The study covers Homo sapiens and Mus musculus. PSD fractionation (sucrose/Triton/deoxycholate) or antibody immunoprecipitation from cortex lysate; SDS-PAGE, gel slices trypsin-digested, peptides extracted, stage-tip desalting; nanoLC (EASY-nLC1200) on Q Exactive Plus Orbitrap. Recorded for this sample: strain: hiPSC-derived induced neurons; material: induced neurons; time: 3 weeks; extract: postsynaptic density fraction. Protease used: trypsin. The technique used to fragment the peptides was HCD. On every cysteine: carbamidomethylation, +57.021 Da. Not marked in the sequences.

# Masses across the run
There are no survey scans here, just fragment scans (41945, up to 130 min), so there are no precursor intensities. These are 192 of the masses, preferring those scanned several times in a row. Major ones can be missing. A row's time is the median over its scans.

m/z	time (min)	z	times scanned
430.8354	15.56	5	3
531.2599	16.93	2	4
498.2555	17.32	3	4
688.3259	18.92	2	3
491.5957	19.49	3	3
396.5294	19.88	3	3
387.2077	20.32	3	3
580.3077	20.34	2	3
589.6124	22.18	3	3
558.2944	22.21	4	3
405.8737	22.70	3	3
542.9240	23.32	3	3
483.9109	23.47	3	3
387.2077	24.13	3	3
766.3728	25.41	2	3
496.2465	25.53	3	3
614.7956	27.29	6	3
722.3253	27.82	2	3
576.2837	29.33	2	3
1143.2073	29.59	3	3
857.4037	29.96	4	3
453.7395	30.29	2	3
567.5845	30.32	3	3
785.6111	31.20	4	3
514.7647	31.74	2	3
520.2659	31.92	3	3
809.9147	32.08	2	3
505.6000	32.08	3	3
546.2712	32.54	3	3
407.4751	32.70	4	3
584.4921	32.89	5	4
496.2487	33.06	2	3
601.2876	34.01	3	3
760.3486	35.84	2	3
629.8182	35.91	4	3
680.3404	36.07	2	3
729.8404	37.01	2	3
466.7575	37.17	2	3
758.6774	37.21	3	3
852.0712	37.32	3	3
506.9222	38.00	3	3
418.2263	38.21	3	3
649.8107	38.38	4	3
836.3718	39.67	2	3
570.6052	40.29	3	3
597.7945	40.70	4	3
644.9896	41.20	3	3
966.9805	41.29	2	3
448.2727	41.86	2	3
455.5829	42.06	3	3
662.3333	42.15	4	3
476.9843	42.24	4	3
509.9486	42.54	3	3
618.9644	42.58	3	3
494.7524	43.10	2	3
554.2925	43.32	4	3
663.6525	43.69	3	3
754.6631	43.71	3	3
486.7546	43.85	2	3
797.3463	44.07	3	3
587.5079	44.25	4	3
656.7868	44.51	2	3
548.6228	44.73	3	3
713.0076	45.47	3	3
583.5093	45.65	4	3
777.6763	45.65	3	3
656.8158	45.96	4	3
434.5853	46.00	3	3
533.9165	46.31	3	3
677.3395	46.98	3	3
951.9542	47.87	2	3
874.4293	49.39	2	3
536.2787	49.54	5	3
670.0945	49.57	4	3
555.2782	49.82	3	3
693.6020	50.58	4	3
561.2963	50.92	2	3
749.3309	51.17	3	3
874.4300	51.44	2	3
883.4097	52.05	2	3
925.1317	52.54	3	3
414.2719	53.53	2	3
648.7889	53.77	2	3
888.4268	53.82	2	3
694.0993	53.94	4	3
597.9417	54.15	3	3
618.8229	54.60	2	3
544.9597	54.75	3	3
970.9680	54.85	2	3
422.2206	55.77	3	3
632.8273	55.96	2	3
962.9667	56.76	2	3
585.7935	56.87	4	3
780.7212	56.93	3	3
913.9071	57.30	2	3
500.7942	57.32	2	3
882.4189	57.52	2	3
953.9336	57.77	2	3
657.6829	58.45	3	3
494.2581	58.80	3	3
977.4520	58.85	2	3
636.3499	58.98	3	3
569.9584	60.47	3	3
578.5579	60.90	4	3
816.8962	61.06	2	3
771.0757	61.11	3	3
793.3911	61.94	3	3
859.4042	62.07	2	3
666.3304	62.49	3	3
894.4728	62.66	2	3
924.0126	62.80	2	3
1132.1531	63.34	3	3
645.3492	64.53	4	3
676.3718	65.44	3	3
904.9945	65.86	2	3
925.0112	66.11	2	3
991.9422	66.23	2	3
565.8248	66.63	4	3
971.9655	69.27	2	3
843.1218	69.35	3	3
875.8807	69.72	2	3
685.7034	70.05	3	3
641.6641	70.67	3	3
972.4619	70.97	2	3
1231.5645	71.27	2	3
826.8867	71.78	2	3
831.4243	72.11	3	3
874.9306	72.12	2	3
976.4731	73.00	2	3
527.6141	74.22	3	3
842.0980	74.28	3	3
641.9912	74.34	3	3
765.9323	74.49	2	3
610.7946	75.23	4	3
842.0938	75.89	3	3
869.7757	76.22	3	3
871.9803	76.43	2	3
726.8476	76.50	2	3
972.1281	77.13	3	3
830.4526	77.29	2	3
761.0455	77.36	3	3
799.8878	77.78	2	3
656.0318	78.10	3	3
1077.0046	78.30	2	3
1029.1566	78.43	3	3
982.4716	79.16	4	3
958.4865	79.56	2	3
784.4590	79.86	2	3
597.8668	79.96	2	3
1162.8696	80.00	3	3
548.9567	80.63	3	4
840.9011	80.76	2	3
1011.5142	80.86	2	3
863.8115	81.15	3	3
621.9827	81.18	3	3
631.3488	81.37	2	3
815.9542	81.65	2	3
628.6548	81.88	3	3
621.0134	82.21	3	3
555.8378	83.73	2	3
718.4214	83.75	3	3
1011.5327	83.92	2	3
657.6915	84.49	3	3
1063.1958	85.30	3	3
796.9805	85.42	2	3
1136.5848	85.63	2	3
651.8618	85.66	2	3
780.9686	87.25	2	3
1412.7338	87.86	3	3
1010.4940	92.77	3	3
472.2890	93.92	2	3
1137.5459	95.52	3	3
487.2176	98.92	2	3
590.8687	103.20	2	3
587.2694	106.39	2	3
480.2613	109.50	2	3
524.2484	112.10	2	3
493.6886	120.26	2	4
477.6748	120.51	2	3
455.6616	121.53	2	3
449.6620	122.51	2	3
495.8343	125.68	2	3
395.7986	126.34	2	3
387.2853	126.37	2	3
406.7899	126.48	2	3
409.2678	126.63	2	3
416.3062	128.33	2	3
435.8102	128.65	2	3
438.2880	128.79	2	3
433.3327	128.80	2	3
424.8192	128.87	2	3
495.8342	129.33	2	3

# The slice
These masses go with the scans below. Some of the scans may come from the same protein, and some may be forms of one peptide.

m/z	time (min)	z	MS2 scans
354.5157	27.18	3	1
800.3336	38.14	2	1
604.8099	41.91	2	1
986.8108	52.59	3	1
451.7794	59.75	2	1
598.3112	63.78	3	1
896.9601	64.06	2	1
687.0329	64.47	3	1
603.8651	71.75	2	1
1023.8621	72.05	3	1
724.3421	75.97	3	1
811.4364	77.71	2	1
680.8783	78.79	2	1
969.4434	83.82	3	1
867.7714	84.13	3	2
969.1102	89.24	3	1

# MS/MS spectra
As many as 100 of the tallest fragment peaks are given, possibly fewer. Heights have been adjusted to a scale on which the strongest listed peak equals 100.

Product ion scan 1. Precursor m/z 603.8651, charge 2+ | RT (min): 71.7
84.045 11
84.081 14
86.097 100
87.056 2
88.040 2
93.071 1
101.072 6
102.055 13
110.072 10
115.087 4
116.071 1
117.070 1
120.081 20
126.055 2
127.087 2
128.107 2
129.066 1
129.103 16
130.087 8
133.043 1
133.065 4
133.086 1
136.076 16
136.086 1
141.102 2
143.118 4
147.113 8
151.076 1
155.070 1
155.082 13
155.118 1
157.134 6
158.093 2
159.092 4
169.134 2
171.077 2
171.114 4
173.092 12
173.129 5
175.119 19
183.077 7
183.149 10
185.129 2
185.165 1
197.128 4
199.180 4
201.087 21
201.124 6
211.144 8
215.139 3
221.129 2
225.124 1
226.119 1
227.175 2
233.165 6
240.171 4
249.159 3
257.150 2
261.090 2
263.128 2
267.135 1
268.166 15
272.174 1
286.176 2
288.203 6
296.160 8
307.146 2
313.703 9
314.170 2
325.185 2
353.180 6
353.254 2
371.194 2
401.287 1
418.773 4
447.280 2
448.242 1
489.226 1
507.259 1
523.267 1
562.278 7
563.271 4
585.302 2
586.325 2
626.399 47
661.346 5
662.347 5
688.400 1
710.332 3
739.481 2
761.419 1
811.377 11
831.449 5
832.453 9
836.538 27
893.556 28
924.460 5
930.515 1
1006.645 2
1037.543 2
Best hit: EALGPLPQLLR
Reliability: 0.99
Explained peaks:
84.045,imm(E-18)
86.097,imm(L/I)
101.072,imm(Q)
102.055,a1
127.087,GP-28 internal
143.118,LG-28 internal
155.082,GP internal
157.134,AL-28 internal
158.093,y1-17
171.114,LG internal
173.092,a2
175.119,y1
183.077,b2-18
183.149,PL-28 internal
185.129,AL internal
199.180,LL-28 internal
201.087,b2
211.144,PL internal
226.119,PQ internal
227.175,LL internal
268.166,LGP internal
286.176,a3
288.203,y2
296.160,b3-18
313.703,y5^2+
314.170,b3
353.180,b4-18
371.194,b4
401.287,y3
418.773,y7^2+
447.280,y8^2+
626.399,y5
739.481,y6
836.538,y7
893.556,y8
1006.645,y9

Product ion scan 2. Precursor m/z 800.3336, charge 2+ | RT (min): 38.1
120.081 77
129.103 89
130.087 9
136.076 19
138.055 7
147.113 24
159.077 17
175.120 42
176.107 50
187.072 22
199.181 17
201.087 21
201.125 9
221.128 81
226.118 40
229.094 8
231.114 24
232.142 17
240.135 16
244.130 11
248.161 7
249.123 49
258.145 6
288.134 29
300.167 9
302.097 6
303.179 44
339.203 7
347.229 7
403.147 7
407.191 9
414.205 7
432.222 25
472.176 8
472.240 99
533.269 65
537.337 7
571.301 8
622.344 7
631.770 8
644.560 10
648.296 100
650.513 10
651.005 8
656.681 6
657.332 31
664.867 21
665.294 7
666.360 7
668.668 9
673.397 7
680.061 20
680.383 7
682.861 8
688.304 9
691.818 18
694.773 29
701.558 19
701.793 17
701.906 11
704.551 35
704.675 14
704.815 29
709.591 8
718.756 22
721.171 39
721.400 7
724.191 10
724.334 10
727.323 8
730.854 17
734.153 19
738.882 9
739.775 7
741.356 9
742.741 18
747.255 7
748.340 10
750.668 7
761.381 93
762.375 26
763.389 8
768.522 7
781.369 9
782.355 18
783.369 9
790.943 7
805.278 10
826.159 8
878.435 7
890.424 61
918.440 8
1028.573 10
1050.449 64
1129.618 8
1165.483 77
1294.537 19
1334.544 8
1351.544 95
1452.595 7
Best hit: FTGEDCELDTEAGR
Reliability: 0.99
Explained peaks:
120.081,imm(F)
159.077,TG internal
175.120,y1
187.072,GE internal
201.087,EA internal
221.128,a2
231.114,b2-18
232.142,y2
249.123,b2
288.134,b3-18
302.097,GED internal
303.179,y3
403.147,TGED internal
432.222,y4
533.269,y5
648.296,y6
761.381,y7
890.424,y8
1050.449,y9
1165.483,y10
1294.537,y11
1351.544,y12
1452.595,y13

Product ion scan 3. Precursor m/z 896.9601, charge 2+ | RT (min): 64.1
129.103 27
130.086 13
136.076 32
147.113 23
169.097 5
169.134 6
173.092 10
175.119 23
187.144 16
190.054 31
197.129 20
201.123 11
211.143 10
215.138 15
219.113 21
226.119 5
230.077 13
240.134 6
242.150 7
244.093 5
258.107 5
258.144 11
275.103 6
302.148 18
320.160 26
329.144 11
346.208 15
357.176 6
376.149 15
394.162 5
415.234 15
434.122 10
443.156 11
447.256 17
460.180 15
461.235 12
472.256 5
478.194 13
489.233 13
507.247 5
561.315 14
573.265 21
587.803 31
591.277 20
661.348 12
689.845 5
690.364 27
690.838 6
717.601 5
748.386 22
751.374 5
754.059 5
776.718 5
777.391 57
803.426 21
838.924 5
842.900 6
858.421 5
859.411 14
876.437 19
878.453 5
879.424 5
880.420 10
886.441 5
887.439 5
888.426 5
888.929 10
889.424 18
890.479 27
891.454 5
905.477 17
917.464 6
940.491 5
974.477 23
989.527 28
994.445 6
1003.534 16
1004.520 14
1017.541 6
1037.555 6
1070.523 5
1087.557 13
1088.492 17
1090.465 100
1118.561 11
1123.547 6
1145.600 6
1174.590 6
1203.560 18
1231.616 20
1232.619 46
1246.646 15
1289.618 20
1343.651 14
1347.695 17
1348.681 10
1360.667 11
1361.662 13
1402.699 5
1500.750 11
Best hit: FATLQNELQSSLDAQK
Reliability: 0.99
Explained peaks:
129.103,y1-18
130.086,y1-17
147.113,y1
219.113,b2
258.144,y2-17
302.148,b3-18
320.160,b3
346.208,y3
357.176,NEL internal
415.234,b4-18
461.235,y4
661.348,y6
748.386,y7
858.421,y8-18
859.411,y8-17
876.437,y8
917.464,b8
989.527,y9
1118.561,y10
1232.619,y11
1343.651,y12-17
1360.667,y12
1361.662,y12 13C
1500.750,b14-18

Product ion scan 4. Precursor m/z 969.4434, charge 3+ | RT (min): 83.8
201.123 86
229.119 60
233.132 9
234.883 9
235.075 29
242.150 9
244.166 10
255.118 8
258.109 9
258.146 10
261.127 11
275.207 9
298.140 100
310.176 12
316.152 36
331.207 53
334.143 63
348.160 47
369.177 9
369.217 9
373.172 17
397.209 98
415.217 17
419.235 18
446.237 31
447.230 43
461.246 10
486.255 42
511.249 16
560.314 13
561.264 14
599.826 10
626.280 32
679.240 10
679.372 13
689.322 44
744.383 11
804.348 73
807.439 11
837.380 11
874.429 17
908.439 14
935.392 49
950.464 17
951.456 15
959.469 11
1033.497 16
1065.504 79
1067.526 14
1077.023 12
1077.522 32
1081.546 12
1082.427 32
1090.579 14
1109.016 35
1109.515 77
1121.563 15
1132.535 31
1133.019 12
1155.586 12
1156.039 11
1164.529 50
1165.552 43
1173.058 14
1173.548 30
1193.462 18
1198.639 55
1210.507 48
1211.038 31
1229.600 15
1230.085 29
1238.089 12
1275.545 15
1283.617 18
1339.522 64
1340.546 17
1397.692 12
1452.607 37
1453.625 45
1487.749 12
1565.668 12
Best hit: DISVAPLN(deam)ADDQTLLEQM(ox)MDQDDGVR
Reliability: 0.55
Other possibilities: DISVAPLNADDQTLLEQM(ox)MDQDDGVR with an M+1 precursor (0.20); DISVAPLNADDQ(deam)TLLEQM(ox)MDQDDGVR (0.15)
Either deamidation, or the instrument picked a heavier isotope.
Explained peaks for the leading candidate:
201.123,a2
229.119,b2
258.109,EQ internal
258.146,SVA internal
298.140,b3-18
316.152,b3
331.207,y3
397.209,b4-18
415.217,b4
446.237,y4
486.255,b5
561.264,y5
689.322,y6
804.348,y7
935.392,y8
1082.427,y9
1193.462,y10-17
1211.038,y21^2+
1339.522,y11
1452.607,y12

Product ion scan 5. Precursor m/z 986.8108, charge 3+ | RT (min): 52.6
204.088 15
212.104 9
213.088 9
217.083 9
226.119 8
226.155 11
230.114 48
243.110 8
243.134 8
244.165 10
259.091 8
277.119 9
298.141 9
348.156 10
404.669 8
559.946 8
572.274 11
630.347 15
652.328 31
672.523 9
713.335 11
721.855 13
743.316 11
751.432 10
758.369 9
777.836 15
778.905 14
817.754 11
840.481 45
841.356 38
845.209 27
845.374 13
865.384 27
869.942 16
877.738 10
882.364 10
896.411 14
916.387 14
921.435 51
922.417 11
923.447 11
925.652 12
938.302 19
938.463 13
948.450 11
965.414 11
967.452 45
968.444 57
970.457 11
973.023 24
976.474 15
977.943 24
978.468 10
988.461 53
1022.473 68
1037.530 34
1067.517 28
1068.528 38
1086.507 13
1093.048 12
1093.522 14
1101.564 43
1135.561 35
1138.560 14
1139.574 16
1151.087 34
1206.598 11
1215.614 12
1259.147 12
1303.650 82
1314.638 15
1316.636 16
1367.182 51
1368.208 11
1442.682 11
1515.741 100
Best hit: LGLDTSKDAANNNQPDPALTSGDETSLGR with an M+1 precursor
Reliability: 0.90
Explained peaks:
652.328,y13^2+
713.335,b14-17^2+
721.855,b14^2+
758.369,y15^2+
921.435,y9
1022.473,y10
1068.528,b11-18
1135.561,y11
1206.598,y12
1303.650,y13
1314.638,b13
1442.682,b14
1515.741,y15

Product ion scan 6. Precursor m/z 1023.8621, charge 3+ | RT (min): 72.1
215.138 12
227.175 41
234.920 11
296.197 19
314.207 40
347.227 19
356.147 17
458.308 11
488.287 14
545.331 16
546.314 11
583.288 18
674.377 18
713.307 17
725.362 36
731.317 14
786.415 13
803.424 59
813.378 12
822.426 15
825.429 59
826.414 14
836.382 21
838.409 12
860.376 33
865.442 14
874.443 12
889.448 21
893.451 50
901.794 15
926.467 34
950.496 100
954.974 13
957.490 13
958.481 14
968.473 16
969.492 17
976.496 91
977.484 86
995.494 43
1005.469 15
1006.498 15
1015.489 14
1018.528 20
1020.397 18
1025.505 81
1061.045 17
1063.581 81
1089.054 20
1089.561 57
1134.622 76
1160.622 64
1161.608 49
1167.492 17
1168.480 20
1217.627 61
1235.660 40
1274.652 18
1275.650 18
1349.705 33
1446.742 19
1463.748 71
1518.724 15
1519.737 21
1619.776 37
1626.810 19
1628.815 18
Best hit: AAPEEARPAPGLGPGAYNNTALFEESGLIR with an M+1 precursor
Reliability: 0.99
Explained peaks:
227.175,LI internal
356.147,PEE internal
458.308,y4
545.331,y5
674.377,y6
725.362,b7
803.424,y7
893.451,b9
926.467,y17^2+
950.496,y8
954.974,y18^2+
1063.581,y9
1134.622,y10
1160.622,b12
1217.627,b13
1235.660,y11
1349.705,y12
1446.742,y13-17
1463.748,y13
1626.810,y14

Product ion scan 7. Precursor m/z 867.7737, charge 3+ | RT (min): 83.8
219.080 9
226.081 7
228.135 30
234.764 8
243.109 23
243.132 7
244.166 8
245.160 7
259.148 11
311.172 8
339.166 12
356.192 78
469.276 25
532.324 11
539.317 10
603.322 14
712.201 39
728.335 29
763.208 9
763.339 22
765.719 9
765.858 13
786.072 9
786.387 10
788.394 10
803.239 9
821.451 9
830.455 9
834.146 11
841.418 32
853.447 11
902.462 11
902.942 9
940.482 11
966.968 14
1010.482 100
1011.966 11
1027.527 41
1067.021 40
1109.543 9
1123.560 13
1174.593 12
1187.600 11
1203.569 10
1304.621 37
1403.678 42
Best hit: INQLISETEAVVTNELEDGDRQK
Reliability: 0.90
Explained peaks:
228.135,b2
243.109,NQ internal
339.166,b3-17
356.192,b3
469.276,b4
603.322,y5
966.968,y17^2+
1010.482,y18^2+
1067.021,y19^2+
1123.560,y20^2+
1187.600,y21^2+
1203.569,y10
1304.621,y11
1403.678,y12

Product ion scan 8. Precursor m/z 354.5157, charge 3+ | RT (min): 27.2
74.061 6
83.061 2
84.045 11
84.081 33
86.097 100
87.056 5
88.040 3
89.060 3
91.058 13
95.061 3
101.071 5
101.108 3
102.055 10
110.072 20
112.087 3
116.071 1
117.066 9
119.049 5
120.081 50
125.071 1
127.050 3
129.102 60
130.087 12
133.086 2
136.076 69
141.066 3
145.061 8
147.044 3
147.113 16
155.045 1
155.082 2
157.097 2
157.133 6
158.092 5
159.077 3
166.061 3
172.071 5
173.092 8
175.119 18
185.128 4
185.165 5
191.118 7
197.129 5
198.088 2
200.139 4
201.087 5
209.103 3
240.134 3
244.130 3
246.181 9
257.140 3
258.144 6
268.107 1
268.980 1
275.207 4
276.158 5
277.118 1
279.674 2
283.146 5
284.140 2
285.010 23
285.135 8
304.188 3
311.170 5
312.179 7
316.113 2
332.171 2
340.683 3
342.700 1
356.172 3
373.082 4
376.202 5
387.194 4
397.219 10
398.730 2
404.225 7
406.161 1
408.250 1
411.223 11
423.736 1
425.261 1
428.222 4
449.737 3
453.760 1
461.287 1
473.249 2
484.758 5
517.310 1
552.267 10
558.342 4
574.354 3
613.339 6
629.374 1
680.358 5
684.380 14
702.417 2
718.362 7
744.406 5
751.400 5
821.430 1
Best hit: YFAKFEEK
Reliability: 0.99
Explained peaks:
74.061,y1^2+
84.045,imm(E-18)
84.081,imm(K-17)
101.108,imm(K)
102.055,imm(E)
120.081,imm(F)
129.102,y1-18
130.087,y1-17
136.076,imm(Y)
147.113,y1
258.144,y2-18
276.158,y2
283.146,a2
332.171,y5-17^2+
340.683,y5^2+
376.202,y6^2+
387.194,y3-18
406.161,FEE internal
449.737,y7^2+
552.267,y4
680.358,y5
751.400,y6

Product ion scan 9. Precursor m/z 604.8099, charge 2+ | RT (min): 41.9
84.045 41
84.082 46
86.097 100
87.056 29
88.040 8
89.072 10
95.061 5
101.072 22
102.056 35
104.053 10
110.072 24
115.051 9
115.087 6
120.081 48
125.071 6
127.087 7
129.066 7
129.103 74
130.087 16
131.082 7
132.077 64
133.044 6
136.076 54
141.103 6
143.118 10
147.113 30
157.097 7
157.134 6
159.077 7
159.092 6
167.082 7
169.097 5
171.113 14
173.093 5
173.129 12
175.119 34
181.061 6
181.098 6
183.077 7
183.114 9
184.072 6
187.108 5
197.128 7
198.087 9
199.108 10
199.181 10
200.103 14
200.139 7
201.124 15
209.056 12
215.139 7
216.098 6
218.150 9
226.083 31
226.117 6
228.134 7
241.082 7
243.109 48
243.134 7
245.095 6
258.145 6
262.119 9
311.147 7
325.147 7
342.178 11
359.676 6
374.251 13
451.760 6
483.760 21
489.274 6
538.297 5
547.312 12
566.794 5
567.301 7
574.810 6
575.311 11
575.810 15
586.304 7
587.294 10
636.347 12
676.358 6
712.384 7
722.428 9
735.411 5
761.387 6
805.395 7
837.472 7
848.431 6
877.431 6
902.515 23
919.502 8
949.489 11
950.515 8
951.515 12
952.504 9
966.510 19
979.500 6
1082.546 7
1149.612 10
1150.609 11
Best hit: NQPM(ox)ALSLYR
Reliability: 0.90
Explained peaks:
84.045,imm(Q-17)
86.097,imm(L/I)
87.056,a1
101.072,imm(Q)
104.053,imm(M)
136.076,imm(Y)
175.119,y1
226.083,b2-17
243.109,b2
451.760,y8-64^2+
483.760,y8^2+
538.297,y4
722.428,y6
902.515,y8-64
949.489,y8-17
966.510,y8

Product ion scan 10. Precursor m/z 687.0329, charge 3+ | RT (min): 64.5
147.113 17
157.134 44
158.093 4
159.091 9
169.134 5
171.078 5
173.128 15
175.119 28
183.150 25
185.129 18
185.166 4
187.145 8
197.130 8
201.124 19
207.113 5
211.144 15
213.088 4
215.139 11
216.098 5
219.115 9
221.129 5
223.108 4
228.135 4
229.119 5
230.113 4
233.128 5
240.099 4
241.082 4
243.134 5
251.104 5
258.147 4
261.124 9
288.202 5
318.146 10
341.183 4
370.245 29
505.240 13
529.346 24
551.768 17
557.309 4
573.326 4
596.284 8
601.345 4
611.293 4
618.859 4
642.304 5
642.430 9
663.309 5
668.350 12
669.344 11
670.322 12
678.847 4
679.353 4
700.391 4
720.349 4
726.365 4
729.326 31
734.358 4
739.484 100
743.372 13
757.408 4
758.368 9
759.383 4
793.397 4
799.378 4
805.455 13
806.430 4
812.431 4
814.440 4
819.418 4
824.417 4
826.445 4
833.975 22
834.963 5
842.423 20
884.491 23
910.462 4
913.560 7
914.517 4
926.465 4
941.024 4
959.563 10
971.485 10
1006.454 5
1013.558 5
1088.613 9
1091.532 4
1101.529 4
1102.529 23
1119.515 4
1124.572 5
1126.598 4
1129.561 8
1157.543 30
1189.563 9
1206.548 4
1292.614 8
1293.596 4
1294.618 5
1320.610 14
Best hit: ETLRENVEEGYPILQLR
Reliability: 0.99
Explained peaks:
158.093,y1-17
175.119,y1
213.088,b2-18
288.202,y2
318.146,GYP internal
370.245,y6^2+
529.346,y4
642.430,y5
739.484,y6
743.372,b6
824.417,b7-18
959.563,y8
971.485,b8
1088.613,y9
1157.543,b10
1292.614,a11
1320.610,b11
Looks chimeric with: AIYDIDRPDMISYSPYISHSAGDR (4+), giving b2 185.129, y5 505.240, y7 729.326, y10 1102.529, y11 1189.563

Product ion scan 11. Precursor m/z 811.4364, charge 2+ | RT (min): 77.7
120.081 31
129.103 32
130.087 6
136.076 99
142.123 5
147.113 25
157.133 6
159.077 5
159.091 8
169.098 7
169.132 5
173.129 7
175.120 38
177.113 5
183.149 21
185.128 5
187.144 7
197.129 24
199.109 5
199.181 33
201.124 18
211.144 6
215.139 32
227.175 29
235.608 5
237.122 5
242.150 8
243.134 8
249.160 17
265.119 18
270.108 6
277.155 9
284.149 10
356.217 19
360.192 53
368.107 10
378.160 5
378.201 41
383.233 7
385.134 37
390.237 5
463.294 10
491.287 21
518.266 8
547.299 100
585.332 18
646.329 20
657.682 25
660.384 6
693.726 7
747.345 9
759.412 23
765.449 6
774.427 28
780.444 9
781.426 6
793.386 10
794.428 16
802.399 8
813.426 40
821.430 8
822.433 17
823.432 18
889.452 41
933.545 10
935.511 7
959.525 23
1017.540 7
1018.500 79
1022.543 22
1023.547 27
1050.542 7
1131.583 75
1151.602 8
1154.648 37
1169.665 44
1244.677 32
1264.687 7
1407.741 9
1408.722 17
Best hit: ITYLLEDNLPQFR
Reliability: 0.99
Explained peaks:
120.081,imm(F)
136.076,imm(Y)
175.120,y1
183.149,LP-28 internal
187.144,a2
197.129,b2-18
199.181,LL-28 internal
211.144,LP internal
215.139,b2
227.175,LL internal
237.122,TY-28 internal
243.134,LE internal
249.160,YL-28 internal
265.119,TY internal
277.155,YL internal
356.217,LLE internal
360.192,b3-18
378.201,b3
390.237,YLL internal
463.294,a4
491.287,b4
547.299,y4
660.384,y5
774.427,y6
889.452,y7
1018.500,y8
1131.583,y9
1244.677,y10
1407.741,y11

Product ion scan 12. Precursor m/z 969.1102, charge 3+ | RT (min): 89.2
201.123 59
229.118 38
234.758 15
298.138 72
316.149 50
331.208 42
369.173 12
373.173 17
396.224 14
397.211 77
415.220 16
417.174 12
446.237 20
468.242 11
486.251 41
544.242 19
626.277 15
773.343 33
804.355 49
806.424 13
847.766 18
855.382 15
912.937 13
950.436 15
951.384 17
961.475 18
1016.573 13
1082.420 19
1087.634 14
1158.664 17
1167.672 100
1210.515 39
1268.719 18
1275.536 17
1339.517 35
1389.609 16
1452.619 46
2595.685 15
Best hit: DISVAPLNADDQTLLEQMM(ox)DQDDGVR
Reliability: 0.90
Explained peaks:
201.123,a2
229.118,b2
298.138,b3-18
316.149,b3
331.208,y3
396.224,APLN internal
397.211,b4-18
415.220,b4
446.237,y4
468.242,b5-18
486.251,b5
544.242,y5-17
626.277,PLNADD internal
804.355,y7
951.384,y8
1082.420,y9
1210.515,y21^2+
1339.517,y11
1452.619,y12

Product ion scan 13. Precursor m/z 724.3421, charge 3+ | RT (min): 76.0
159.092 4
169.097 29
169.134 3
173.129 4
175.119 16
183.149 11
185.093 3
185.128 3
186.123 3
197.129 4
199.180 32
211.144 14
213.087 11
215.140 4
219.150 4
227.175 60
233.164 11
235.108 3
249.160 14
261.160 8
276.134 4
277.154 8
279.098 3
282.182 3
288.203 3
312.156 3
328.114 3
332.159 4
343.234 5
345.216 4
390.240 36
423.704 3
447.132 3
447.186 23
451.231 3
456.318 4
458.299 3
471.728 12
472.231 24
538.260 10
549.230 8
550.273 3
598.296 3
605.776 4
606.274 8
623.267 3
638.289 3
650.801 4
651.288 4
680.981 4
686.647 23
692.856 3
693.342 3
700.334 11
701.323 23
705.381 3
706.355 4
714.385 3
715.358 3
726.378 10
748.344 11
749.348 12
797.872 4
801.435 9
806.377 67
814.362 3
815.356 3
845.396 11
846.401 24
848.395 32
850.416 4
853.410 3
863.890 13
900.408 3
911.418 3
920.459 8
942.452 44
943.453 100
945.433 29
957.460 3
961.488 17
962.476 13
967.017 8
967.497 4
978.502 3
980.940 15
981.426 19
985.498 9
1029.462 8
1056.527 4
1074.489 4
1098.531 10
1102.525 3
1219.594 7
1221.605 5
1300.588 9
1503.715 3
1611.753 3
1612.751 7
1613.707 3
Best hit: IPAYDPDVSDHLFYSFER
Reliability: 0.99
Explained peaks:
169.097,PA internal
175.119,y1
183.149,a2
185.093,DP-28 internal
211.144,b2
213.087,DP internal
233.164,LF-28 internal
235.108,AY internal
261.160,LF internal
279.098,YD internal
282.182,b3
312.156,PDV internal
328.114,DPD internal
332.159,PAY internal
447.186,PAYD internal
451.231,y3
472.231,y7-18^2+
538.260,y4
605.776,b11^2+
650.801,y10^2+
686.647,y17^3+
700.334,y11^2+
701.323,y5
749.348,y12-17^2+
797.872,y13-17^2+
806.377,y13^2+
848.395,y6
853.410,b8-18
863.890,y14^2+
943.453,y7-18
945.433,y15^2+
961.488,y7
980.940,y16^2+
1029.462,y17^2+
1098.531,y8
1300.588,y10
1611.753,y13
Looks chimeric with: LIYLPPPWGTCK (2+), giving b2 227.175, b3 390.240, y5 651.288, y6 748.344, y7 845.396, y8 942.452

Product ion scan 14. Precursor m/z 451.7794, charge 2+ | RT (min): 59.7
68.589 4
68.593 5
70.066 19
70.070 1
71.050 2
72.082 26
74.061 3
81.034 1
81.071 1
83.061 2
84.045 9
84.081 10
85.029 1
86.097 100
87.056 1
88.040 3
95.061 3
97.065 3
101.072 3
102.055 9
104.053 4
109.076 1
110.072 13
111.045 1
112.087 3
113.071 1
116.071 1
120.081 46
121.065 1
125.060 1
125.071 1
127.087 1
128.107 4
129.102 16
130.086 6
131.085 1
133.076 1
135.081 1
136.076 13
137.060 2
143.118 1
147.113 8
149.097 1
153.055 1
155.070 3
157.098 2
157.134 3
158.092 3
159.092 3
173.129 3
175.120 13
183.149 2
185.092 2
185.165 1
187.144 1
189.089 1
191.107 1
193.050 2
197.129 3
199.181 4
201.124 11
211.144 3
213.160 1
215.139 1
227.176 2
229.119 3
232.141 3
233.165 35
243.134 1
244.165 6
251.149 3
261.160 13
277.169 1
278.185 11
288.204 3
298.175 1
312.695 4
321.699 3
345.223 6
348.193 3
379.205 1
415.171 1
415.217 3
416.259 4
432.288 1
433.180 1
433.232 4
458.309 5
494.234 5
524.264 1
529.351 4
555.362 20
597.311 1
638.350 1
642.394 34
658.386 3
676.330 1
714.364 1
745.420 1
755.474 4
Best hit: FLSPLLGR
Reliability: 0.99
Explained peaks:
70.066,imm(P)
86.097,imm(L/I)
112.087,imm(R-17)
120.081,imm(F)
157.098,SP-28 internal
158.092,y1-17
173.129,LS-28 internal
175.120,y1
183.149,PL-28 internal
185.092,SP internal
199.181,LL-28 internal
201.124,LS internal
211.144,PL internal
227.176,LL internal
232.141,y2
233.165,a2
261.160,b2
278.185,y5^2+
298.175,LSP internal
312.695,y6-18^2+
321.699,y6^2+
345.223,y3
348.193,b3
458.309,y4
555.362,y5
642.394,y6
755.474,y7
Looks chimeric with: HGLADLSELQLR (3+), giving y2 288.204, y3 416.259, b5 494.234, y5 658.386, y6 745.420

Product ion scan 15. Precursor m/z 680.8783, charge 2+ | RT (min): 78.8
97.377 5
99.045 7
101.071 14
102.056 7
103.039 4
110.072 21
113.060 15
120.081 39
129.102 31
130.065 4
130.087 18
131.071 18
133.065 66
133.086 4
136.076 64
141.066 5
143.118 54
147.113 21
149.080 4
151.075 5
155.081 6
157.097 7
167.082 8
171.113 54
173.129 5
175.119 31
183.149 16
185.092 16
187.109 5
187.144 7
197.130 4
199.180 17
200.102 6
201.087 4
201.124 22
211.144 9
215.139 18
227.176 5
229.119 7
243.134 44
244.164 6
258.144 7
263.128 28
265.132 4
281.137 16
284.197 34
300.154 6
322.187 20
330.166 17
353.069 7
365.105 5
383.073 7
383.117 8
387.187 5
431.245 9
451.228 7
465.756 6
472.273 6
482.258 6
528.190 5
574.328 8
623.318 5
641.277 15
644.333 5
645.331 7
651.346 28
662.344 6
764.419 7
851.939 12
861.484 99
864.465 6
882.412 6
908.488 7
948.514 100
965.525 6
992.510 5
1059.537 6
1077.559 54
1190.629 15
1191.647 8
Best hit: GILESPISLEFR
Reliability: 0.99
Explained peaks:
102.056,imm(E)
120.081,imm(F)
143.118,a2
157.097,SP-28 internal
167.082,SP-18 internal
171.113,b2
173.129,IS-28 internal
175.119,y1
183.149,PI-28 internal
185.092,SP internal
199.180,IL-28 internal
201.124,IS internal
211.144,PI internal
215.139,LE-28 internal
227.176,IL internal
243.134,LE internal
284.197,b3
322.187,y2
330.166,LES internal
431.245,y7^2+
451.228,y3
465.756,y8-18^2+
482.258,b5-18
651.346,y5
861.484,y7
948.514,y8
1059.537,y9-18
1077.559,y9

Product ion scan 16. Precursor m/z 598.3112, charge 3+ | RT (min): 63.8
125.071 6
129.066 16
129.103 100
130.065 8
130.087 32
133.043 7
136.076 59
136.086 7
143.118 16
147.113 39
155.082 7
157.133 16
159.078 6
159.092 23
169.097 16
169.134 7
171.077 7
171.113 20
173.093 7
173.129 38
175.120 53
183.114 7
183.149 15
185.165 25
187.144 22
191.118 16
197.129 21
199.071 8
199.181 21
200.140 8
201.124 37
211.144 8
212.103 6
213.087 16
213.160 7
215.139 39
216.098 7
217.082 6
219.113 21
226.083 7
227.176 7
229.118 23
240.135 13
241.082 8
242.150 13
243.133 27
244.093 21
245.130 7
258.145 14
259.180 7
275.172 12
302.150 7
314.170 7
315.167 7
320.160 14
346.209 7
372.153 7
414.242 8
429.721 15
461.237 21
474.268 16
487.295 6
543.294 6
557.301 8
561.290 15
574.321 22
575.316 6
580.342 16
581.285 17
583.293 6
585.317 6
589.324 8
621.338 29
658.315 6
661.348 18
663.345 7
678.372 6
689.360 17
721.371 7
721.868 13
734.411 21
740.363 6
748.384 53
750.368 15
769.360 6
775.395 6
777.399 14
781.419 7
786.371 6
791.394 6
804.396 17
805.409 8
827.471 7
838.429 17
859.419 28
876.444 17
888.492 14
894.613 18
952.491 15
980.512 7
Same neutral mass as scan 3, in a different charge state and at about the same time. Shared peaks include scan 3's b2, b3, y1, y3, y4, y6, y7 and y8.
Best hit: FATLQNELQSSLDAQK
Reliability: 0.99
Explained peaks:
129.103,y1-18
130.087,y1-17
147.113,y1
191.118,a2
219.113,b2
258.145,y2-17
275.172,y2
302.150,b3-18
320.160,b3
346.209,y3
372.153,QNE internal
429.721,y8-18^2+
461.237,y4
543.294,b5-18
574.321,y5
658.315,b6-17
661.348,y6
748.384,y7
804.396,b7
859.419,y8-17
876.444,y8

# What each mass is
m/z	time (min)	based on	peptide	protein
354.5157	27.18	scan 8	YFAKFEEK	XPR1
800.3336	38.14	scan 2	FTGEDCELDTEAGR	CELSR3
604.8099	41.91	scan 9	NQPM(ox)ALSLYR	VPS16
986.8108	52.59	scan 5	LGLDTSKDAANNNQPDPALTSGDETSLGR with an M+1 precursor	CELSR3
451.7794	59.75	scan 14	FLSPLLGR	CELSR3
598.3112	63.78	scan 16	FATLQNELQSSLDAQK	XPR1
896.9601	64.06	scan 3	FATLQNELQSSLDAQK	XPR1
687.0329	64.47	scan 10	ETLRENVEEGYPILQLR	CELSR3
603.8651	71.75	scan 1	EALGPLPQLLR	CELSR3
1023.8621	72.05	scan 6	AAPEEARPAPGLGPGAYNNTALFEESGLIR with an M+1 precursor	CELSR3
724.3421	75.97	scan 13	IPAYDPDVSDHLFYSFER	CELSR3
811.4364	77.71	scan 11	ITYLLEDNLPQFR	CELSR3
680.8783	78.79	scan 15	GILESPISLEFR	CELSR3
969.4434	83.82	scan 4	DISVAPLN(deam)ADDQTLLEQM(ox)MDQDDGVR (uncertain)	XPR1
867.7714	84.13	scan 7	INQLISETEAVVTNELEDGDRQK	XPR1
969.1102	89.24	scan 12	DISVAPLNADDQTLLEQMM(ox)DQDDGVR	XPR1

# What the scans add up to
- Scans 1, 2, 5, 6, 10, 11, 13, 14 and 15: 9 peptides of Cadherin EGF LAG seven-pass G-type receptor 3 (CELSR3, Q9NYQ7). These scans cover residues 440-456, 893-905, 1195-1212, 1287-1294, 1465-1478, 2457-2468, 2791-2820, 2974-3002 and 3215-3225 of its 3312 residues.
- Scans 3, 4, 7, 8, 12 and 16: 4 peptides of Solute carrier family 53 member 1 (XPR1, Q9UBH6). These scans cover residues 50-57, 84-99, 191-213 and 628-653 of its 696 residues.